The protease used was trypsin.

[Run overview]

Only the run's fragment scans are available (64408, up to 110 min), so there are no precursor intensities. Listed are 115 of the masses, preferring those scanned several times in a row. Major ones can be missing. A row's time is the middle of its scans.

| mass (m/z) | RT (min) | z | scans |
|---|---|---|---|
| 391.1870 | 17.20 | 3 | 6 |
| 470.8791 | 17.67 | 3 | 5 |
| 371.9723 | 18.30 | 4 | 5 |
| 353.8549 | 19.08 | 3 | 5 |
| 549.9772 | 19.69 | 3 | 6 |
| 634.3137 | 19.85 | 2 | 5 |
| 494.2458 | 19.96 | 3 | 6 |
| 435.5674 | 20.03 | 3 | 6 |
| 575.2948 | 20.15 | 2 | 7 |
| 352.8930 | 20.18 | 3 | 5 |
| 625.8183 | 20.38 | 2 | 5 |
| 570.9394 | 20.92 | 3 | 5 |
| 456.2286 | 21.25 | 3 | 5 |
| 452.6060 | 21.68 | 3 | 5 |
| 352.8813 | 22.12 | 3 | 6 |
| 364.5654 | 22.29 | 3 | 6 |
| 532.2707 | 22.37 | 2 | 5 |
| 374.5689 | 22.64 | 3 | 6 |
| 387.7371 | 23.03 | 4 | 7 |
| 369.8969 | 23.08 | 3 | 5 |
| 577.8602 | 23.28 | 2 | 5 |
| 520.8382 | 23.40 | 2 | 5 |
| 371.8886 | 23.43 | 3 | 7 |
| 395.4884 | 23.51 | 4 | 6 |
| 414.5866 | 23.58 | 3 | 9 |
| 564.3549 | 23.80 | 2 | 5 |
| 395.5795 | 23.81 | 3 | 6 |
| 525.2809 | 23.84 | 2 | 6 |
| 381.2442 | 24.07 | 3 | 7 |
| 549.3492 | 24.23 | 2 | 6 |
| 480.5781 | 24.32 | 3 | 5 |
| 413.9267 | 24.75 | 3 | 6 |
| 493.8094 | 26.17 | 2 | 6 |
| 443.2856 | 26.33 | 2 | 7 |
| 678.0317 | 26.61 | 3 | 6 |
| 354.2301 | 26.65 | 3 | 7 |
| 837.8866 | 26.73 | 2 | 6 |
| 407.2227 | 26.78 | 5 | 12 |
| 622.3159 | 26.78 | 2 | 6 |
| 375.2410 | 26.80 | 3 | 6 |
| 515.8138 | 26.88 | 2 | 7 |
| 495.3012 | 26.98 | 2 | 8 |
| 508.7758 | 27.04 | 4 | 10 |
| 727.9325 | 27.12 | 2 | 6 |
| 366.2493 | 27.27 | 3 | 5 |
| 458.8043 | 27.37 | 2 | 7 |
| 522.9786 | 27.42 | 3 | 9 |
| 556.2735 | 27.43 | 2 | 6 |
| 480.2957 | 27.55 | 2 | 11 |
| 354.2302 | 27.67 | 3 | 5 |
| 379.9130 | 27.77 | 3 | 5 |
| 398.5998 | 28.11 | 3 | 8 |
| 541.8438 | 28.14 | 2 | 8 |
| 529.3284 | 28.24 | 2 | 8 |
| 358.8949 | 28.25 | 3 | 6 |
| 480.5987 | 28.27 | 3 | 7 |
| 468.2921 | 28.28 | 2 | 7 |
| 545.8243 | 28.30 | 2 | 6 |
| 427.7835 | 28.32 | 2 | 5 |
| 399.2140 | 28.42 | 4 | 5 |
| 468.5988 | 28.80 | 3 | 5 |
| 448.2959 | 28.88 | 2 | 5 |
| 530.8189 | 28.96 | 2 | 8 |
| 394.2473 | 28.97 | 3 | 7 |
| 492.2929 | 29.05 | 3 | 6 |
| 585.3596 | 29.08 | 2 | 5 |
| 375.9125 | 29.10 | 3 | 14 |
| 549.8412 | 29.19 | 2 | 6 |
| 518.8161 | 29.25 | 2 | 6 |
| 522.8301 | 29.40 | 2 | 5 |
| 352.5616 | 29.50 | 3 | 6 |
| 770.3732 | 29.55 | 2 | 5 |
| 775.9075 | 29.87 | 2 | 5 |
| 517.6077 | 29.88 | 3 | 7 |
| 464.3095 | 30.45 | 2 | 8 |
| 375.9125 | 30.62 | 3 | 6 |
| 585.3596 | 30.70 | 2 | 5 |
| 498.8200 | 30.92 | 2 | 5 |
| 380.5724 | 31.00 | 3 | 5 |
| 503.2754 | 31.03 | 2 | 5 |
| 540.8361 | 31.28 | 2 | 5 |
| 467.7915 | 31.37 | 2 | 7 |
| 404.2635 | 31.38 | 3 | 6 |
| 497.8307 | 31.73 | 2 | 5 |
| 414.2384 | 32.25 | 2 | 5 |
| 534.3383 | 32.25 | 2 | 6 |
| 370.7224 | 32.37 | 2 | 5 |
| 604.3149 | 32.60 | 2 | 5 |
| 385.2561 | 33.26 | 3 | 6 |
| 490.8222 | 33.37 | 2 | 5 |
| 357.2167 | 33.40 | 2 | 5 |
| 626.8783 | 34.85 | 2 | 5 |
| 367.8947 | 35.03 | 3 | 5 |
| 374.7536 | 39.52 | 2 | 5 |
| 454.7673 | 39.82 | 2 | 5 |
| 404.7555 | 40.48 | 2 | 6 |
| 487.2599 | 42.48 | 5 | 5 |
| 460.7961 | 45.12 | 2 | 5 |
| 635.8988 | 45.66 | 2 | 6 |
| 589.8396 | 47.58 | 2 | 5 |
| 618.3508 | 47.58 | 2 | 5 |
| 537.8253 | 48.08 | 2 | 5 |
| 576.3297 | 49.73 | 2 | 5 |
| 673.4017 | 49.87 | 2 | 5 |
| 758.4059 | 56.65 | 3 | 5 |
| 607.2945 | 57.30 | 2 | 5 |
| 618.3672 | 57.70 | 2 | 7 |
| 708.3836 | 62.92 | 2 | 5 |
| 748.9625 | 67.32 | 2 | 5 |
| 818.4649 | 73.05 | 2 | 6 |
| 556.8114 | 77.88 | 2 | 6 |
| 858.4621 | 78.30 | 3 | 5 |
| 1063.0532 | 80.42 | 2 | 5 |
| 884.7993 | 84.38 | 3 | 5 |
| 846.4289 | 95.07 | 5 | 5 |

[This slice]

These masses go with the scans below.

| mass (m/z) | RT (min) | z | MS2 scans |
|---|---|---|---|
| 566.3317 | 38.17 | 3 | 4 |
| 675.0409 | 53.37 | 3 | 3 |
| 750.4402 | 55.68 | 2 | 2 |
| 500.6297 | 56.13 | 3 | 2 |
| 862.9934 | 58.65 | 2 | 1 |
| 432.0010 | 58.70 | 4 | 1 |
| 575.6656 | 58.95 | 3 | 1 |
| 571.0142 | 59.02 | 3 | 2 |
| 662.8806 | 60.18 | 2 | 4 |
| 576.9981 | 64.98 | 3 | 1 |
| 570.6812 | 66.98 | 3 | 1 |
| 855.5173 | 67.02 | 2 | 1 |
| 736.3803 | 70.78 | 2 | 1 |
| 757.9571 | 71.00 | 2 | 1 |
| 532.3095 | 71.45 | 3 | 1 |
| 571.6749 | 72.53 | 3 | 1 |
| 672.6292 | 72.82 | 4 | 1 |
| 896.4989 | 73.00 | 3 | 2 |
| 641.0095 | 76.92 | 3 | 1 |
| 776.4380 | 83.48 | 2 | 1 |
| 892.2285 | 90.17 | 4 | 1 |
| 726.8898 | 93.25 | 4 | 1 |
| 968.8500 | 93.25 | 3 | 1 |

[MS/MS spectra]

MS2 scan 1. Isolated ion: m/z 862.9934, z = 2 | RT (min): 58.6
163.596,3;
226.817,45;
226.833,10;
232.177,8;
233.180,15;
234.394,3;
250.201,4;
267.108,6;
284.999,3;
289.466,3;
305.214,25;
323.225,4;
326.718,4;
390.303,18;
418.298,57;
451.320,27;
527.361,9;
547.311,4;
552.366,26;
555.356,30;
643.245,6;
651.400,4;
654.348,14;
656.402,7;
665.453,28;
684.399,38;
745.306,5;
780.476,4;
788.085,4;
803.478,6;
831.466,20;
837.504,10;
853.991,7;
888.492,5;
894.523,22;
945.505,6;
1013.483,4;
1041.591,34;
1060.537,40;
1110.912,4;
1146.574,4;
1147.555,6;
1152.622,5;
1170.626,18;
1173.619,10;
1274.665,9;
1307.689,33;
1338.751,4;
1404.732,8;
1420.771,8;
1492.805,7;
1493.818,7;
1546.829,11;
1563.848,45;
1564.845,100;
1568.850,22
Possible peptides:
- [TMTpro]-LHEFGGDITK[TMTpro], 99%
Peak identities: 267.108 [internal HE], 305.214 [whole tag], 390.303 [a1+], 418.298 [b1+], 451.320 [y1+], 527.361 [a2+], 552.366 [y2+], 555.356 [b2+], 654.348 [y9++], 656.402 [a3+], 665.453 [y3+], 684.399 [b3+], 780.476 [y4+], 803.478 [a4+], 831.466 [b4+], 837.504 [y5+], 853.991 [prec-H2O++], 888.492 [b5+], 894.523 [y6+], 945.505 [b6+], 1041.591 [y7+], 1060.537 [b7+], 1152.622 [y8-H2O+], 1170.626 [y8+], 1173.619 [b8+], 1274.665 [b9+], 1307.689 [y9+]

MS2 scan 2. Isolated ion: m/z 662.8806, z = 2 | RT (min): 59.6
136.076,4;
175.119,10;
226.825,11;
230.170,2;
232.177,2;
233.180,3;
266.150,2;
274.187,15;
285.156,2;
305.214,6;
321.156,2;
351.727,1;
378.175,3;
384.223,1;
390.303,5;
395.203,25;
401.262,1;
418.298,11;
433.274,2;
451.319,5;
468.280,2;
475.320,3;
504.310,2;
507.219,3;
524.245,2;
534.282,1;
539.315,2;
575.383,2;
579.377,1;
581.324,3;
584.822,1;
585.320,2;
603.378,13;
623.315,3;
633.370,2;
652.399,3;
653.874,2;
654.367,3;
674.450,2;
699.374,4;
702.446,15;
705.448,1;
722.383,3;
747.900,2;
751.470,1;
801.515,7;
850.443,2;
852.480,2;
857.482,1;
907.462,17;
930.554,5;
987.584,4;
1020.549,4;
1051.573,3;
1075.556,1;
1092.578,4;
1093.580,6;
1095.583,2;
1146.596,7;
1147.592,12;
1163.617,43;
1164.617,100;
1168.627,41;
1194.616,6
Possible peptides:
- [TMTpro]-IGQVVEGYR, 99%
Peak identities: 136.076 [imm Y], 175.119 [y1+], 285.156 [internal GQV], 305.214 [whole tag], 321.156 [y2-NH3+], 378.175 [y3-NH3+], 384.223 [internal GQVV], 390.303 [a1+], 395.203 [y3+], 418.298 [b1+], 475.320 [b2+], 507.219 [y4-NH3+], 524.245 [y4+], 575.383 [a3+], 603.378 [b3+], 623.315 [y5+], 653.874 [prec-H2O++], 654.367 [prec-NH3++], 674.450 [a4+], 702.446 [b4+], 722.383 [y6+], 801.515 [b5+], 850.443 [y7+], 907.462 [y8+], 930.554 [b6+], 987.584 [b7+]

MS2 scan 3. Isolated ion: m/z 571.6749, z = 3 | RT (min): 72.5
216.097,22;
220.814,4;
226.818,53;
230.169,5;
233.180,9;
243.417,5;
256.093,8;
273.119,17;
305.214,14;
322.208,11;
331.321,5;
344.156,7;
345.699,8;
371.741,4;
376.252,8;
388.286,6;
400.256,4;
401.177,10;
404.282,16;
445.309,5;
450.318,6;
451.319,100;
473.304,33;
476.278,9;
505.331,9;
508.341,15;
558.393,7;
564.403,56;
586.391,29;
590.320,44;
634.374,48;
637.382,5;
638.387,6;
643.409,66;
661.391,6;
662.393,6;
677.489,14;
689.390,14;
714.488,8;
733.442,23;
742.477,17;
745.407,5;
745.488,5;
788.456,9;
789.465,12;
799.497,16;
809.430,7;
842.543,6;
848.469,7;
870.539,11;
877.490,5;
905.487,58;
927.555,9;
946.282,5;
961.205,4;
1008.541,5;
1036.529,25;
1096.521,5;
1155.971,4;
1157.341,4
Possible peptides:
- [TMTpro]-VTEVN[Deamidated]GMLIK[TMTpro], 99%
Peak identities: 305.214 [whole tag], 404.282 [b1+], 451.319 [y1+], 505.331 [b2+], 564.403 [y2+], 634.374 [b3+], 677.489 [y3+], 733.442 [b4+], 848.469 [b5+], 877.490 [a6+], 905.487 [b6+], 1008.541 [a7+], 1036.529 [b7+]

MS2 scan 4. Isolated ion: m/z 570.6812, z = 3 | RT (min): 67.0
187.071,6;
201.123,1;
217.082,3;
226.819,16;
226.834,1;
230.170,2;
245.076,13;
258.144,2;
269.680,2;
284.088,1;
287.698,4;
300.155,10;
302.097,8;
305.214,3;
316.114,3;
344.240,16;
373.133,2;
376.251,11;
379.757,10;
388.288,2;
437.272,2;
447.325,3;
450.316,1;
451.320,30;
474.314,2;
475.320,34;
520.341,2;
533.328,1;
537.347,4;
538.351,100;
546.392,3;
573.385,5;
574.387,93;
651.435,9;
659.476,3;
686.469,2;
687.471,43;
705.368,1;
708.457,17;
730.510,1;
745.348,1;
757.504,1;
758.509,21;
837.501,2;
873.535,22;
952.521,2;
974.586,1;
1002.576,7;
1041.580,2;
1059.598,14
Possible peptides:
- [TMTpro]-AVVLADEGISK[TMTpro], 99%
Peak identities: 187.071 [internal AD], 201.123 [internal IS], 217.082 [internal DE-CO], 245.076 [internal DE], 258.144 [internal GIS], 269.680 [y2++], 284.088 [internal DEG-H2O], 300.155 [internal LAD], 302.097 [internal DEG], 305.214 [whole tag], 316.114 [internal ADE], 373.133 [internal ADEG], 376.251 [b1+], 447.325 [a2+], 451.320 [y1+], 475.320 [b2+], 520.341 [y2-H2O+], 538.351 [y2+], 546.392 [a3+], 574.387 [b3+], 651.435 [y3+], 659.476 [a4+], 687.471 [b4+], 708.457 [y4+], 730.510 [a5+], 758.509 [b5+], 837.501 [y5+], 873.535 [b6+], 952.521 [y6+], 974.586 [a7+], 1002.576 [b7+], 1041.580 [b8-H2O+], 1059.598 [b8+]

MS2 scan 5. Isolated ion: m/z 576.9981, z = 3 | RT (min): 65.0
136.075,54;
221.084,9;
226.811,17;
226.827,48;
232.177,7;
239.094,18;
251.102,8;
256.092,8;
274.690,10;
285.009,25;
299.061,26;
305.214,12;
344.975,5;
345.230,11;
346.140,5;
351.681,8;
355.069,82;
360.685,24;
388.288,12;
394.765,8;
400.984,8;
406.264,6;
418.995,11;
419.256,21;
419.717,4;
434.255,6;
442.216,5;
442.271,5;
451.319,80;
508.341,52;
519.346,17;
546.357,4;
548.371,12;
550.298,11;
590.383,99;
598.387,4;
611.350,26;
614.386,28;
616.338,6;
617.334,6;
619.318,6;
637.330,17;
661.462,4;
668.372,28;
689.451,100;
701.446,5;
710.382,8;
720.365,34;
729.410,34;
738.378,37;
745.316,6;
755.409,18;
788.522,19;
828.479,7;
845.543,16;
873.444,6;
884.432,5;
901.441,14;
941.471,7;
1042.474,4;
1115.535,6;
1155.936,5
Possible peptides:
- [TMTpro]-TLAVVGESGCGK[TMTpro], 99%
Peak identities: 305.214 [whole tag], 406.264 [b1+], 451.319 [y1+], 508.341 [y2+], 519.346 [b2+], 590.383 [b3+], 611.350 [y3+], 668.372 [y4+], 689.451 [b4+], 738.378 [y5-NH3+], 755.409 [y5+], 788.522 [b5+], 845.543 [b6+], 941.471 [y7+]

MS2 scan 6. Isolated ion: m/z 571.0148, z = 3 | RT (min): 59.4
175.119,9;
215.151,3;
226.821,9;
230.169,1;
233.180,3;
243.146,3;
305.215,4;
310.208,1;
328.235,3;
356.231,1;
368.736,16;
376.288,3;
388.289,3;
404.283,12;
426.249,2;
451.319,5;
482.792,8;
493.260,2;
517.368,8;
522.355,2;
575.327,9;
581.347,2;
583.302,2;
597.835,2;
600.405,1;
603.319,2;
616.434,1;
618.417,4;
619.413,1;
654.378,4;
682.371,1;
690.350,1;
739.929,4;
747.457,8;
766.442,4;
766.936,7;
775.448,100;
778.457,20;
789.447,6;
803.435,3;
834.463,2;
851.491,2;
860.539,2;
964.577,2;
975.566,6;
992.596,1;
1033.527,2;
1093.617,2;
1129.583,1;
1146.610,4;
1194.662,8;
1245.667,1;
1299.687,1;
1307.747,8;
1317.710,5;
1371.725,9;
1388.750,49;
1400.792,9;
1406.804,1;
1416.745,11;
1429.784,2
Possible peptides:
- [TMTpro]-VITELDK[TMTpro]ER, 99%
Peak identities: 175.119 [y1+], 305.215 [whole tag], 368.736 [y3++], 376.288 [a1+], 404.283 [b1+], 426.249 [y4++], 482.792 [y5++], 517.368 [b2+], 597.835 [y7++], 600.405 [b3-H2O+], 618.417 [b3+], 654.378 [y8++], 747.457 [b4+], 834.463 [y4-NH3+], 851.491 [y4+], 860.539 [b5+], 964.577 [y5+], 975.566 [b6+], 1093.617 [y6+], 1194.662 [y7+], 1307.747 [y8+]

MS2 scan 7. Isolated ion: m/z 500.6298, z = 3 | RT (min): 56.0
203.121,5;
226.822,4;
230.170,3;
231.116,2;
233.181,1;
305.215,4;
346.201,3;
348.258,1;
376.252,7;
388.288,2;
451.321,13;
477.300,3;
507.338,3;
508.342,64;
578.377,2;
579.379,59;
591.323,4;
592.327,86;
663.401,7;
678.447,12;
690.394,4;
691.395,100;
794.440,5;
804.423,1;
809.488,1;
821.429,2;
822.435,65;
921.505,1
Possible peptides:
- [TMTpro]-ATDVMVAGK[TMTpro], 99%
Peak identities: 203.121 [internal VM-CO], 231.116 [internal VM], 305.215 [whole tag], 348.258 [a1+], 376.252 [b1+], 451.321 [y1+], 477.300 [b2+], 508.342 [y2+], 579.379 [y3+], 592.327 [b3+], 663.401 [a4+], 678.447 [y4+], 691.395 [b4+], 794.440 [a5+], 804.423 [b5-H2O+], 809.488 [y5+], 822.435 [b5+], 921.505 [b6+]

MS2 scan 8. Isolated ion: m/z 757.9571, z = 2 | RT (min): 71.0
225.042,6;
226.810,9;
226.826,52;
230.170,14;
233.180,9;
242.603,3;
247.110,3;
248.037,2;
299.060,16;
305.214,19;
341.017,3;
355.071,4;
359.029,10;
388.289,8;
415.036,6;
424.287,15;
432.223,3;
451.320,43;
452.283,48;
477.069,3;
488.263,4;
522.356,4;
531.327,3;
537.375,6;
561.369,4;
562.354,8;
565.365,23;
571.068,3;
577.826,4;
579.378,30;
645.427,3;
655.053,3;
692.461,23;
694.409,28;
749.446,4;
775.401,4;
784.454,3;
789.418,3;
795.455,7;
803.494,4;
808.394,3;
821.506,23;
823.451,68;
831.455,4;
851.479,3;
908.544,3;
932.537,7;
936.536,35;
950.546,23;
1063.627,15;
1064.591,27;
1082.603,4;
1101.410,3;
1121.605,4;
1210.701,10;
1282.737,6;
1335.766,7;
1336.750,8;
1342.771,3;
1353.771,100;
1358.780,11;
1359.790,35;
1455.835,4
Possible peptides:
- [TMTpro]-FIEEIQK[TMTpro], 95%
Peak identities: 305.214 [whole tag], 424.287 [a1+], 451.320 [y1+], 452.283 [b1+], 537.375 [a2+], 561.369 [y2-H2O+], 562.354 [y2-NH3+], 565.365 [b2+], 579.378 [y2+], 692.461 [y3+], 694.409 [b3+], 749.446 [prec-NH3++], 795.455 [a4+], 803.494 [y4-H2O+], 821.506 [y4+], 823.451 [b4+], 908.544 [a5+], 932.537 [y5-H2O+], 936.536 [b5+], 950.546 [y5+], 1063.627 [y6+], 1064.591 [b6+]

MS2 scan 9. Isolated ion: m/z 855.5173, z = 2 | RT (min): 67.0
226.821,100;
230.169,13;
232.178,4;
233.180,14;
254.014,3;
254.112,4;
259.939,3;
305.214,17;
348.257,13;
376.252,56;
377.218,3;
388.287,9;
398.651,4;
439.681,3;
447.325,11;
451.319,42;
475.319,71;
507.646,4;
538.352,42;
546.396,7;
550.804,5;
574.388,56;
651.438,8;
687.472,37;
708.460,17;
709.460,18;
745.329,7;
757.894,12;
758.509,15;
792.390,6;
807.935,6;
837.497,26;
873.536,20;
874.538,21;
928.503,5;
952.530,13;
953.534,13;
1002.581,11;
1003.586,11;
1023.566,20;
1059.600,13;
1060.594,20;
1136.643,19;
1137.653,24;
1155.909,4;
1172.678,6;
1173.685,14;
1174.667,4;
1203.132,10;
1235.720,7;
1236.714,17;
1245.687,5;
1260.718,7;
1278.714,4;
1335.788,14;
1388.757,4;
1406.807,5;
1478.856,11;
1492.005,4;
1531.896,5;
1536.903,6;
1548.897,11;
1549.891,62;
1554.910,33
The same neutral mass as scan 4, in a different charge state and at about the same time. Recurring here: scan 4's b7+, b8+, y1+, y2+, y3+, y4+, y5+ and y6+.
Possible peptides:
- [TMTpro]-AVVLADEGISK[TMTpro], 99%
Peak identities: 305.214 [whole tag], 348.257 [a1+], 376.252 [b1+], 447.325 [a2+], 451.319 [y1+], 475.319 [b2+], 538.352 [y2+], 546.396 [a3+], 574.388 [b3+], 651.438 [y3+], 687.472 [b4+], 708.460 [y4+], 758.509 [b5+], 837.497 [y5+], 873.536 [b6+], 874.538 [b6+ 13C], 952.530 [y6+], 953.534 [y6+ 13C], 1002.581 [b7+], 1003.586 [b7+ 13C], 1023.566 [y7+], 1059.600 [b8+], 1136.643 [y8+], 1137.653 [y8+ 13C], 1172.678 [b9+], 1235.720 [y9+]

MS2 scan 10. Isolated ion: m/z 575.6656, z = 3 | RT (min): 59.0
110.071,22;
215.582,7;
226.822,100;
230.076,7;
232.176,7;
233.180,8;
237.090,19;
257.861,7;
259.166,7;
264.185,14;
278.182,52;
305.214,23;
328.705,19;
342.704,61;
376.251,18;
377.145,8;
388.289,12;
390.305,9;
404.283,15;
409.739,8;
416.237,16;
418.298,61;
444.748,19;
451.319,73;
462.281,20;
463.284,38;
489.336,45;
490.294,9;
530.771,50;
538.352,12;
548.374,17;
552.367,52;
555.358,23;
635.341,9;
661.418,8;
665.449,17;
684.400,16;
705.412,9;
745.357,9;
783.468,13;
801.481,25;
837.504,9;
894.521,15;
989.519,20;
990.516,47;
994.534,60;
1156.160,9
Same neutral mass as scan 1, in a different charge state and at about the same time. Recurring here: scan 1's b1+, b2+, b3+, y1+, y2+, y3+, y5+ and y6+.
Possible peptides:
- [TMTpro]-LHEFGGDITK[TMTpro], 99%
Peak identities: 110.071 [imm H], 230.076 [internal GGD], 278.182 [b2++], 305.214 [whole tag], 342.704 [b3++], 377.145 [internal FGGD], 390.305 [a1+], 416.237 [b4++], 418.298 [b1+], 444.748 [b5++], 451.319 [y1+], 530.771 [b7++], 552.367 [y2+], 555.358 [b2+], 665.449 [y3+], 684.400 [b3+], 837.504 [y5+], 894.521 [y6+]

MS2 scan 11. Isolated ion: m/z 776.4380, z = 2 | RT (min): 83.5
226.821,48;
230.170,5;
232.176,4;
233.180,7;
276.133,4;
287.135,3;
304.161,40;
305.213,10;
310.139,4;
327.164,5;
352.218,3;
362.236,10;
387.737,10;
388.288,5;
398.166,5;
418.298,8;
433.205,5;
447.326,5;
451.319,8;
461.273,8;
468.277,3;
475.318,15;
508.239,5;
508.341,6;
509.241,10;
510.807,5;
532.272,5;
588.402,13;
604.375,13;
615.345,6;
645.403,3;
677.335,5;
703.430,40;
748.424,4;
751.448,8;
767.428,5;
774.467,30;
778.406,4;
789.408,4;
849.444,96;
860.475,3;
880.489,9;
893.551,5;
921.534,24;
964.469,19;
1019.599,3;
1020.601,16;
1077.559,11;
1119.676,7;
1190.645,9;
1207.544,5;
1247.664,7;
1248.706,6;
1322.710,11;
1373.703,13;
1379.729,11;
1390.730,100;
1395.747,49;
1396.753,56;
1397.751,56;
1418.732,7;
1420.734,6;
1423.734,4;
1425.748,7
Possible peptides:
- [TMTpro]-GLIDAFVVEER, 99%
Peak identities: 287.135 [y2-NH3+], 304.161 [y2+], 305.213 [whole tag], 362.236 [b1+], 433.205 [y3+], 447.326 [a2+], 475.318 [b2+], 532.272 [y4+], 588.402 [b3+], 703.430 [b4+], 767.428 [prec-H2O++], 774.467 [b5+], 778.406 [y6+], 849.444 [y7+], 921.534 [b6+], 964.469 [y8+], 1020.601 [b7+], 1077.559 [y9+], 1119.676 [b8+], 1190.645 [y10+], 1248.706 [b9+]
Apparently also in the isolation window: [TMTpro]-YFSSTDSDITLGDDYVLNFHGK[TMTpro], 4+, precursor 776.39. Ions: 451.319 [y1+], 508.341 [y2+], 615.345 [b2+], 645.403 [y3+], 789.408 [b4+], 1019.599 [y6+], 1207.544 [b8+], 1396.753 [y9+]

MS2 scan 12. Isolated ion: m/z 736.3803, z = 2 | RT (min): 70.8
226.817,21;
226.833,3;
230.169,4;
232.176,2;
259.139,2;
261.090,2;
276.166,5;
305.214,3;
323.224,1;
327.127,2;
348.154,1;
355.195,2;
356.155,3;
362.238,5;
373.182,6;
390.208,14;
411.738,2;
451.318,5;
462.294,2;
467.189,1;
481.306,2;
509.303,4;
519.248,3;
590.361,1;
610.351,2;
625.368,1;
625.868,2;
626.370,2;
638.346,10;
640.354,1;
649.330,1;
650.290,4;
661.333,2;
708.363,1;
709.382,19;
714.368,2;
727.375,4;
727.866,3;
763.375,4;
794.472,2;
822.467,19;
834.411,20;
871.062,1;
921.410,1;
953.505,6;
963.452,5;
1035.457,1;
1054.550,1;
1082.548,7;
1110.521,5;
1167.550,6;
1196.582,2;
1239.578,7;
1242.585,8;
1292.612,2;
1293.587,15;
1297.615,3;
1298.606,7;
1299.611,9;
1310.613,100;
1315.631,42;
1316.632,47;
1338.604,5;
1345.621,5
Possible peptides:
- [TMTpro]-GFEALMENTR, 99%
Peak identities: 259.139 [y2-NH3+], 276.166 [y2+], 305.214 [whole tag], 348.154 [internal FEA], 362.238 [b1+], 373.182 [y3-NH3+], 390.208 [y3+], 481.306 [a2+], 509.303 [b2+], 519.248 [y4+], 610.351 [a3+], 638.346 [b3+], 650.290 [y5+], 709.382 [b4+], 727.375 [prec-H2O++], 727.866 [prec-NH3++], 763.375 [y6+], 794.472 [a5+], 822.467 [b5+], 834.411 [y7+], 953.505 [b6+], 963.452 [y8+], 1054.550 [a7+], 1082.548 [b7+], 1110.521 [y9+], 1196.582 [b8+]

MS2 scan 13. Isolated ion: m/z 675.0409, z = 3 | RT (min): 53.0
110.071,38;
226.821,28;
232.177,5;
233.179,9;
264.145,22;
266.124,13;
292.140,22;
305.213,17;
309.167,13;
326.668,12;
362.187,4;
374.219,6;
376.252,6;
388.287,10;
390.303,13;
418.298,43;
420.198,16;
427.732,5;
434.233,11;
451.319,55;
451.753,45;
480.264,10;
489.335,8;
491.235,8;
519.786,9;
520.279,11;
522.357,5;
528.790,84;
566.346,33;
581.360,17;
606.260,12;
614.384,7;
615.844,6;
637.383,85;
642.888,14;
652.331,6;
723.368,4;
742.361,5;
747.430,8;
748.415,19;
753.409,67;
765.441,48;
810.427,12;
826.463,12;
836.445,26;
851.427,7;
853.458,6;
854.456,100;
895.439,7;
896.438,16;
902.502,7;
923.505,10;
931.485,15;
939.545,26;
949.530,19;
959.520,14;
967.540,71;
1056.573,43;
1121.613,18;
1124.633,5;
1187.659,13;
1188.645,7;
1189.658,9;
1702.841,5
Possible peptides:
- [TMTpro]-IYGDTIPGHQADK[TMTpro], 99%
Peak identities: 110.071 [imm H], 266.124 [internal HQ], 292.140 [internal PGH], 305.213 [whole tag], 374.219 [y4-H2O++], 390.303 [a1+], 418.298 [b1+], 420.198 [internal PGHQ], 451.319 [y1+], 451.753 [y5++], 480.264 [y6++], 491.235 [internal PGHQA], 519.786 [y7-H2O++], 520.279 [y7-NH3++], 528.790 [y7++], 566.346 [y2+], 581.360 [b2+], 606.260 [internal PGHQAD], 637.383 [y3+], 747.430 [y4-H2O+], 748.415 [y4-NH3+], 753.409 [b4+], 765.441 [y4+], 826.463 [a5+], 836.445 [b5-H2O+], 854.456 [b5+], 902.502 [y5+], 939.545 [a6+], 949.530 [b6-H2O+], 959.520 [y6+], 967.540 [b6+], 1056.573 [y7+], 1121.613 [b8+]

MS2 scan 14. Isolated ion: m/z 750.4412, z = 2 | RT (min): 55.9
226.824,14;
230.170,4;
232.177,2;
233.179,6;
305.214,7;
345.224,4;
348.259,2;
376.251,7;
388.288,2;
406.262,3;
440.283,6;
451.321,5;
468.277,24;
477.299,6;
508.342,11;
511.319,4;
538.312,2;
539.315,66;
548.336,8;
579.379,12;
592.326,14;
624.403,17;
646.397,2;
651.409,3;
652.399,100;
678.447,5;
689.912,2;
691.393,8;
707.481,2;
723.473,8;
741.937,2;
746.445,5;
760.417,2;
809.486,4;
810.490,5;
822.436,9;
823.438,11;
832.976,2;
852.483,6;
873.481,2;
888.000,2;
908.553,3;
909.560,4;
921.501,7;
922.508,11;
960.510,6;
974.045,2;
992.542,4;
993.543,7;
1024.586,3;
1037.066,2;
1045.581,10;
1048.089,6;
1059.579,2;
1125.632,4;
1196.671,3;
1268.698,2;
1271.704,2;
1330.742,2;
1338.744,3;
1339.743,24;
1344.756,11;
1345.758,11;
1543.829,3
The same neutral mass as scan 7, at another charge and at about the same time. The peaks in common include scan 7's b4+, b5+, b6+, y1+, y2+, y3+, y4+ and y5+.
Possible peptides:
- [TMTpro]-ATDVMVAGK[TMTpro], 99%
Peak identities: 305.214 [whole tag], 348.259 [a1+], 376.251 [b1+], 451.321 [y1+], 477.299 [b2+], 508.342 [y2+], 579.379 [y3+], 592.326 [b3+], 678.447 [y4+], 691.393 [b4+], 809.486 [y5+], 822.436 [b5+], 908.553 [y6+], 921.501 [b6+], 992.542 [b7+]
Apparently also in the isolation window: [TMTpro]-TAAPDK[TMTpro]VSSAQIELGR, 3+, precursor 751.10. Ions: 345.224 [y3+], 548.336 [b3+], 760.417 [b5+], 873.481 [y8+], 960.510 [y9+], 1059.579 [y10+]

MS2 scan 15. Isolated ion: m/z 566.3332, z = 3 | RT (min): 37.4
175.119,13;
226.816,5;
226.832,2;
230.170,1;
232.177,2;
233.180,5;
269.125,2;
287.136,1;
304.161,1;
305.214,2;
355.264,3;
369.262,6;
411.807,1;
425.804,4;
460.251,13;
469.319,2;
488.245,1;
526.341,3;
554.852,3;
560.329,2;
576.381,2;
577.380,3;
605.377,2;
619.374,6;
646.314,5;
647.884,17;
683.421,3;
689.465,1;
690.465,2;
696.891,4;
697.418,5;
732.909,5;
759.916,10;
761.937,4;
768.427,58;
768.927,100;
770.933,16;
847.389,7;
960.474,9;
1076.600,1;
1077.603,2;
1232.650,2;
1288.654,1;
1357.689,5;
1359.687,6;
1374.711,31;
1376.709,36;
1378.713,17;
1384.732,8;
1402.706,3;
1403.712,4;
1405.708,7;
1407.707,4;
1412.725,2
Possible peptides:
- [TMTpro]-K[TMTpro]ISNGEGVER, 99%
Peak identities: 175.119 [y1+], 287.136 [y2-NH3+], 304.161 [y2+], 305.214 [whole tag], 369.262 [b1++], 425.804 [b2++], 460.251 [y4+], 469.319 [b3++], 526.341 [b4++], 554.852 [b5++], 560.329 [prec-H2O+++], 619.374 [b6++], 646.314 [y6+], 647.884 [b7++], 697.418 [b8++], 761.937 [b9++], 847.389 [y8+], 960.474 [y9+]

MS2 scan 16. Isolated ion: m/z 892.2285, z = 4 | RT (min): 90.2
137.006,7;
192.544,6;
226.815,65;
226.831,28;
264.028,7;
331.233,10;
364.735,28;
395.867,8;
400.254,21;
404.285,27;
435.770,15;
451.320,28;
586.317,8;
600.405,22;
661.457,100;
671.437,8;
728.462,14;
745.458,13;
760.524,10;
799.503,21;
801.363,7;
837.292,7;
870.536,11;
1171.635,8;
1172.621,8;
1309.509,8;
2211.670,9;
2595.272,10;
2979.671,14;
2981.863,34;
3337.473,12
Possible peptides:
- [TMTpro]-VPVAGAAEDGITSFDPQSVMEGTELVPLK[TMTpro], 90%
Peak identities: 331.233 [y3++], 404.285 [b1+], 451.320 [y1+], 600.405 [b3+], 661.457 [y3+], 671.437 [b4+], 728.462 [b5+], 760.524 [y4+], 799.503 [b6+], 870.536 [b7+], 1171.635 [b10+]

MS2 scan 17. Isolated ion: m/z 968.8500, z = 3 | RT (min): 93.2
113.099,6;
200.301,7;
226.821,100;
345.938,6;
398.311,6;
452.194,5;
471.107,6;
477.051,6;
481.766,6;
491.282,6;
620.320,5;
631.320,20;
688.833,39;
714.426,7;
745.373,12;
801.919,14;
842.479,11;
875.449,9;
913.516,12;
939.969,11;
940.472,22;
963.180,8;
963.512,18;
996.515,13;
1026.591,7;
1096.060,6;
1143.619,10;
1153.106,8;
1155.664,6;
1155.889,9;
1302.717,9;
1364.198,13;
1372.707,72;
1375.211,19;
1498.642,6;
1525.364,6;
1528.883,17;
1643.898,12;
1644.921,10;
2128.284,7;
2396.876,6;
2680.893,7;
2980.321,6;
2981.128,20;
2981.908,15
Possible peptides:
- [TMTpro]-GEEVSRPSDDILFEIAQLAAQGVR, 99%
Peak identities: 481.766 [b6++], 491.282 [b2+], 620.320 [b3+], 631.320 [b9++], 688.833 [b10++], 714.426 [y7+], 745.373 [b11++], 801.919 [b12++], 842.479 [y8+], 875.449 [b13++], 913.516 [y9+], 939.969 [b14++], 940.472 [b14++ 13C], 963.180 [prec-NH3+++], 963.512 [y18-NH3++], 996.515 [b15++], 1026.591 [y10+], 1096.060 [b17++], 1143.619 [b18-H2O++], 1155.664 [y11+], 1302.717 [y12+], 1528.883 [y14+], 1643.898 [y15+]

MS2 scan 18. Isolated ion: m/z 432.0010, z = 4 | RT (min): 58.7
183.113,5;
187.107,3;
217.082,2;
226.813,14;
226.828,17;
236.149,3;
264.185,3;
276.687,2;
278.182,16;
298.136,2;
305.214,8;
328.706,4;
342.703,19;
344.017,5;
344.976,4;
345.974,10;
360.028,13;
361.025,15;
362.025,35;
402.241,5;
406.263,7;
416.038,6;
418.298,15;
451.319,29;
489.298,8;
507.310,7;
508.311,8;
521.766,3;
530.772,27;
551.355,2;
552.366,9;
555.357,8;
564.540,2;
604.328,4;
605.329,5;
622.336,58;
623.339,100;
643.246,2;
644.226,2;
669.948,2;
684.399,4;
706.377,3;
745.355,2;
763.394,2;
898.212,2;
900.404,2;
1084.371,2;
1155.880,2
The same neutral mass as scan 10, in a different charge state and at about the same time. Shared peaks include that scan's b1+, b2+, b2++, b3+, b3++, b7++, y1+ and y2+.
Possible peptides:
- [TMTpro]-LHEFGGDITK[TMTpro], 99%
Peak identities: 276.687 [y2++], 278.182 [b2++], 305.214 [whole tag], 342.703 [b3++], 418.298 [b1+], 451.319 [y1+], 521.766 [b7-H2O++], 530.772 [b7++], 552.366 [y2+], 555.357 [b2+], 684.399 [b3+]

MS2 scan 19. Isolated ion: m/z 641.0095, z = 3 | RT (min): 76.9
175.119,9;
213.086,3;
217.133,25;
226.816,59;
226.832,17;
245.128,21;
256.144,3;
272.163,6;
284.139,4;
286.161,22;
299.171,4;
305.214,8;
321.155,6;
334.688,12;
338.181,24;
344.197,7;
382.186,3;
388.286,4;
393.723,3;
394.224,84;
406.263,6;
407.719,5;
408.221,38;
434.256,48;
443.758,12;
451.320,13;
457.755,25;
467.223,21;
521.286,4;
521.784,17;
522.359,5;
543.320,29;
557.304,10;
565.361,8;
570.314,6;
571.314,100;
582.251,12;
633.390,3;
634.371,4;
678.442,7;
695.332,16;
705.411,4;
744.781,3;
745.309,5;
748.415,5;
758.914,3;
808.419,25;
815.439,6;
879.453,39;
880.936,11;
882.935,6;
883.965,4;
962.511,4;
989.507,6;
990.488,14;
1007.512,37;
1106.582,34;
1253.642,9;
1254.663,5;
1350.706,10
Possible peptides:
- [TMTpro]-EHPFVQALIDEYR, 99%
Peak identities: 175.119 [y1+], 217.133 [internal PF-CO], 245.128 [internal PF], 286.161 [b2++], 299.171 [internal VQA], 305.214 [whole tag], 321.155 [y2-NH3+], 334.688 [b3++], 338.181 [y2+], 344.197 [internal PFV], 382.186 [internal HPF], 406.263 [a1+], 408.221 [b4++], 434.256 [b1+], 457.755 [b5++], 467.223 [y3+], 521.784 [b6++], 543.320 [a2+], 557.304 [b7++], 571.314 [b2+], 582.251 [y4+], 695.332 [y5+], 808.419 [y6+], 815.439 [b4+], 879.453 [y7+], 989.507 [y8-H2O+], 990.488 [y8-NH3+], 1007.512 [y8+], 1106.582 [y9+], 1253.642 [y10+], 1350.706 [y11+]
Apparently also in the isolation window: [TMTpro]-TDLNVDPWINK[TMTpro], 3+, precursor 641.70. Ions: 451.320 [y1+], 521.286 [b2+], 565.361 [y2+], 634.371 [b3+], 678.442 [y3+], 748.415 [b4+], 962.511 [b6+]

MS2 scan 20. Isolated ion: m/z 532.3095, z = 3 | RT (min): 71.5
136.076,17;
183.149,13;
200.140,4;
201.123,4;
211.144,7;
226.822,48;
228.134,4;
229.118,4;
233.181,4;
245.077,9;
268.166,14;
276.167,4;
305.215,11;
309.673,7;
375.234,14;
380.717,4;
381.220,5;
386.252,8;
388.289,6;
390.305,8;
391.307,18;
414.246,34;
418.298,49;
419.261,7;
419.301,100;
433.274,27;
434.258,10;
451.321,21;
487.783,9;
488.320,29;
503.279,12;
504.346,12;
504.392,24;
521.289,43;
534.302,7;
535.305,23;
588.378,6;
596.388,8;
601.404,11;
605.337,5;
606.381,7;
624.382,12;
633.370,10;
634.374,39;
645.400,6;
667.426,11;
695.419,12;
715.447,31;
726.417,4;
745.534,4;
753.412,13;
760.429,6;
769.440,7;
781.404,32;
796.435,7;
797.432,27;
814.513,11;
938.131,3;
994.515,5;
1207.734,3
Possible peptides:
- [TMTpro]-ESPYVNLIVTR, 99%
Peak identities: 136.076 [imm Y], 276.167 [y2+], 305.215 [whole tag], 375.234 [y3+], 434.258 [b1+], 488.320 [y4+], 503.279 [b2-H2O+], 521.289 [b2+], 601.404 [y5+], 715.447 [y6+], 753.412 [a4+], 781.404 [b4+], 814.513 [y7+], 994.515 [b6+]

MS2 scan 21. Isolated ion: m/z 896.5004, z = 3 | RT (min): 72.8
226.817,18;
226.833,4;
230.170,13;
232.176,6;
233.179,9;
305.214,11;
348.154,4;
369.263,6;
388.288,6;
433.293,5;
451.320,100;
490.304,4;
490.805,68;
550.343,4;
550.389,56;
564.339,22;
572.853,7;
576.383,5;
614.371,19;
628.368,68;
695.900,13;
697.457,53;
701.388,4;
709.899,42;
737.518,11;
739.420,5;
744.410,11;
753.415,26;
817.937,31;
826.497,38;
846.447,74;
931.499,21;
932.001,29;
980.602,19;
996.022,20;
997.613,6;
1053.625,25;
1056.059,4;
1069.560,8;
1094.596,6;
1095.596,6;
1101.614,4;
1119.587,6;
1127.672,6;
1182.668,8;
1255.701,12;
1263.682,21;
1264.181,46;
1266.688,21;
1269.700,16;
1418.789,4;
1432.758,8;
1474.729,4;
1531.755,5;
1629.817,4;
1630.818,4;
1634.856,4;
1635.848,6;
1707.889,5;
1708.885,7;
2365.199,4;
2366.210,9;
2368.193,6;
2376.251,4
Possible peptides:
- [TMTpro]-K[TMTpro]QDFQYSEGVAEFVK[TMTpro], 99%
Peak identities: 305.214 [whole tag], 348.154 [internal AEF], 369.263 [b1++], 433.293 [b2++], 451.320 [y1+], 490.805 [b3++], 550.389 [y2+], 564.339 [b4++], 628.368 [b5++], 697.457 [y3+], 701.388 [b6-NH3++], 709.899 [b6++], 737.518 [b1+], 744.410 [b7-H2O++], 753.415 [b7++], 817.937 [b8++], 826.497 [y4+], 846.447 [b9++], 931.499 [b11++], 932.001 [b11++ 13C], 980.602 [b3+], 996.022 [b12++], 1053.625 [y7+], 1069.560 [b13++], 1127.672 [b4+], 1182.668 [y8+], 1269.700 [y9+], 1418.789 [b6+], 1432.758 [y10+], 1634.856 [b8+], 1635.848 [b8+ 13C], 1707.889 [y12+], 1708.885 [y12+ 13C]

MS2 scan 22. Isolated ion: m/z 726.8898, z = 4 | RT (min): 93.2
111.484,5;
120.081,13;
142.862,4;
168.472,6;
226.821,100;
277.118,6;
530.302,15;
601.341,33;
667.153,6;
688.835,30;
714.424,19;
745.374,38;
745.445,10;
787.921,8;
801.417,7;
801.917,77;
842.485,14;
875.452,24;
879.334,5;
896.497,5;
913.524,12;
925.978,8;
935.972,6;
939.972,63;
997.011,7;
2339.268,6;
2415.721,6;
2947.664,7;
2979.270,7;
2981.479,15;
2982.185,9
Same neutral mass as scan 17, at another charge and at about the same time. Recurring here: scan 17's b10++, b11++, b12++, b13++, b14++, y7+, y8+ and y9+.
Possible peptides:
- [TMTpro]-GEEVSRPSDDILFEIAQLAAQGVR, 90%
Peak identities: 120.081 [imm F], 277.118 [internal FE], 530.302 [y5+], 601.341 [y6+], 688.835 [b10++], 714.424 [y7+], 745.374 [b11++], 801.917 [b12++], 842.485 [y8+], 875.452 [b13++], 896.497 [y9-NH3+], 913.524 [y9+], 939.972 [b14++]

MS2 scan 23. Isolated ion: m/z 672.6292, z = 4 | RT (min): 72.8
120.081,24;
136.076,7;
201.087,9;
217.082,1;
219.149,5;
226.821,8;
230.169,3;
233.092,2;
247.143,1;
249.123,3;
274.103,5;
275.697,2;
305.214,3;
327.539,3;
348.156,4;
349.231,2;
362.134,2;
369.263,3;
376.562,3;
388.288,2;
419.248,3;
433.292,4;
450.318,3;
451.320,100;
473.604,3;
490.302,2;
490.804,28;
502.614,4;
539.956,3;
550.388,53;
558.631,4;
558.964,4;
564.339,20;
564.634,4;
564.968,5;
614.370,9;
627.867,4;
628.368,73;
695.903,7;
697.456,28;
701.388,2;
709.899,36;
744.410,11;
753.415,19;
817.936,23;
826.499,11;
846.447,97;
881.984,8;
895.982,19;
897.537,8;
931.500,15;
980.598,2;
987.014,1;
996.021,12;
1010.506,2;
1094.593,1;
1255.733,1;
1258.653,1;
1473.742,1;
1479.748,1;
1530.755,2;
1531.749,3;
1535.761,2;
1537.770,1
The same neutral mass as scan 21, in a different charge state and at about the same time. Recurring here: scan 21's b8++, b9++, b11++, b12++, y1+, y2+, y3+ and y4+.
Possible peptides:
- [TMTpro]-K[TMTpro]QDFQYSEGVAEFVK[TMTpro], 99%
Peak identities: 120.081 [imm F], 136.076 [imm Y], 201.087 [internal AE], 217.082 [internal SE], 219.149 [internal FV-CO], 247.143 [internal FV], 274.103 [internal SEG], 275.697 [y2++], 305.214 [whole tag], 348.156 [internal AEF], 349.231 [y3++], 369.263 [b1++], 433.292 [b2++], 451.320 [y1+], 490.804 [b3++], 550.388 [y2+], 564.339 [b4++], 628.368 [b5++], 697.456 [y3+], 701.388 [b6-NH3++], 709.899 [b6++], 744.410 [b7-H2O++], 753.415 [b7++], 817.936 [b8++], 826.499 [y4+], 846.447 [b9++], 895.982 [b10++], 897.537 [y5+], 931.500 [b11++], 980.598 [b3+], 987.014 [b12-H2O++], 996.021 [b12++], 1255.733 [b5+]

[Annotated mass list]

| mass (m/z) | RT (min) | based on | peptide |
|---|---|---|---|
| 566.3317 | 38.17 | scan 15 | [TMTpro]-K[TMTpro]ISNGEGVER |
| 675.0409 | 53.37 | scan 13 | [TMTpro]-IYGDTIPGHQADK[TMTpro] |
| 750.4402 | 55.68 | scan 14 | [TMTpro]-ATDVMVAGK[TMTpro] |
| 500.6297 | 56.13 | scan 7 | [TMTpro]-ATDVMVAGK[TMTpro] |
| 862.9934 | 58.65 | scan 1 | [TMTpro]-LHEFGGDITK[TMTpro] |
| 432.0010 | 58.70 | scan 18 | [TMTpro]-LHEFGGDITK[TMTpro] |
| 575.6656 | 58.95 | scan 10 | [TMTpro]-LHEFGGDITK[TMTpro] |
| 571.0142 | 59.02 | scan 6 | [TMTpro]-VITELDK[TMTpro]ER |
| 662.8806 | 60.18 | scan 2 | [TMTpro]-IGQVVEGYR |
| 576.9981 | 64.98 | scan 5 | [TMTpro]-TLAVVGESGCGK[TMTpro] |
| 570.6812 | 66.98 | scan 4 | [TMTpro]-AVVLADEGISK[TMTpro] |
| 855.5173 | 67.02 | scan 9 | [TMTpro]-AVVLADEGISK[TMTpro] |
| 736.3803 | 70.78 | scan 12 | [TMTpro]-GFEALMENTR |
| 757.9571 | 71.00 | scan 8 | [TMTpro]-FIEEIQK[TMTpro] |
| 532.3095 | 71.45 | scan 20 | [TMTpro]-ESPYVNLIVTR |
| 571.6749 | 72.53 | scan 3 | [TMTpro]-VTEVN[Deamidated]GMLIK[TMTpro] |
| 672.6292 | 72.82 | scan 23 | [TMTpro]-K[TMTpro]QDFQYSEGVAEFVK[TMTpro] |
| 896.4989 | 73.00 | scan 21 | [TMTpro]-K[TMTpro]QDFQYSEGVAEFVK[TMTpro] |
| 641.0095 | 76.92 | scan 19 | [TMTpro]-EHPFVQALIDEYR |
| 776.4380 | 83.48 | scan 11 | [TMTpro]-GLIDAFVVEER |
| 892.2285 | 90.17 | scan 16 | [TMTpro]-VPVAGAAEDGITSFDPQSVMEGTELVPLK[TMTpro] |
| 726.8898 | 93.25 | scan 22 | [TMTpro]-GEEVSRPSDDILFEIAQLAAQGVR |
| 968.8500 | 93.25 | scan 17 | [TMTpro]-GEEVSRPSDDILFEIAQLAAQGVR |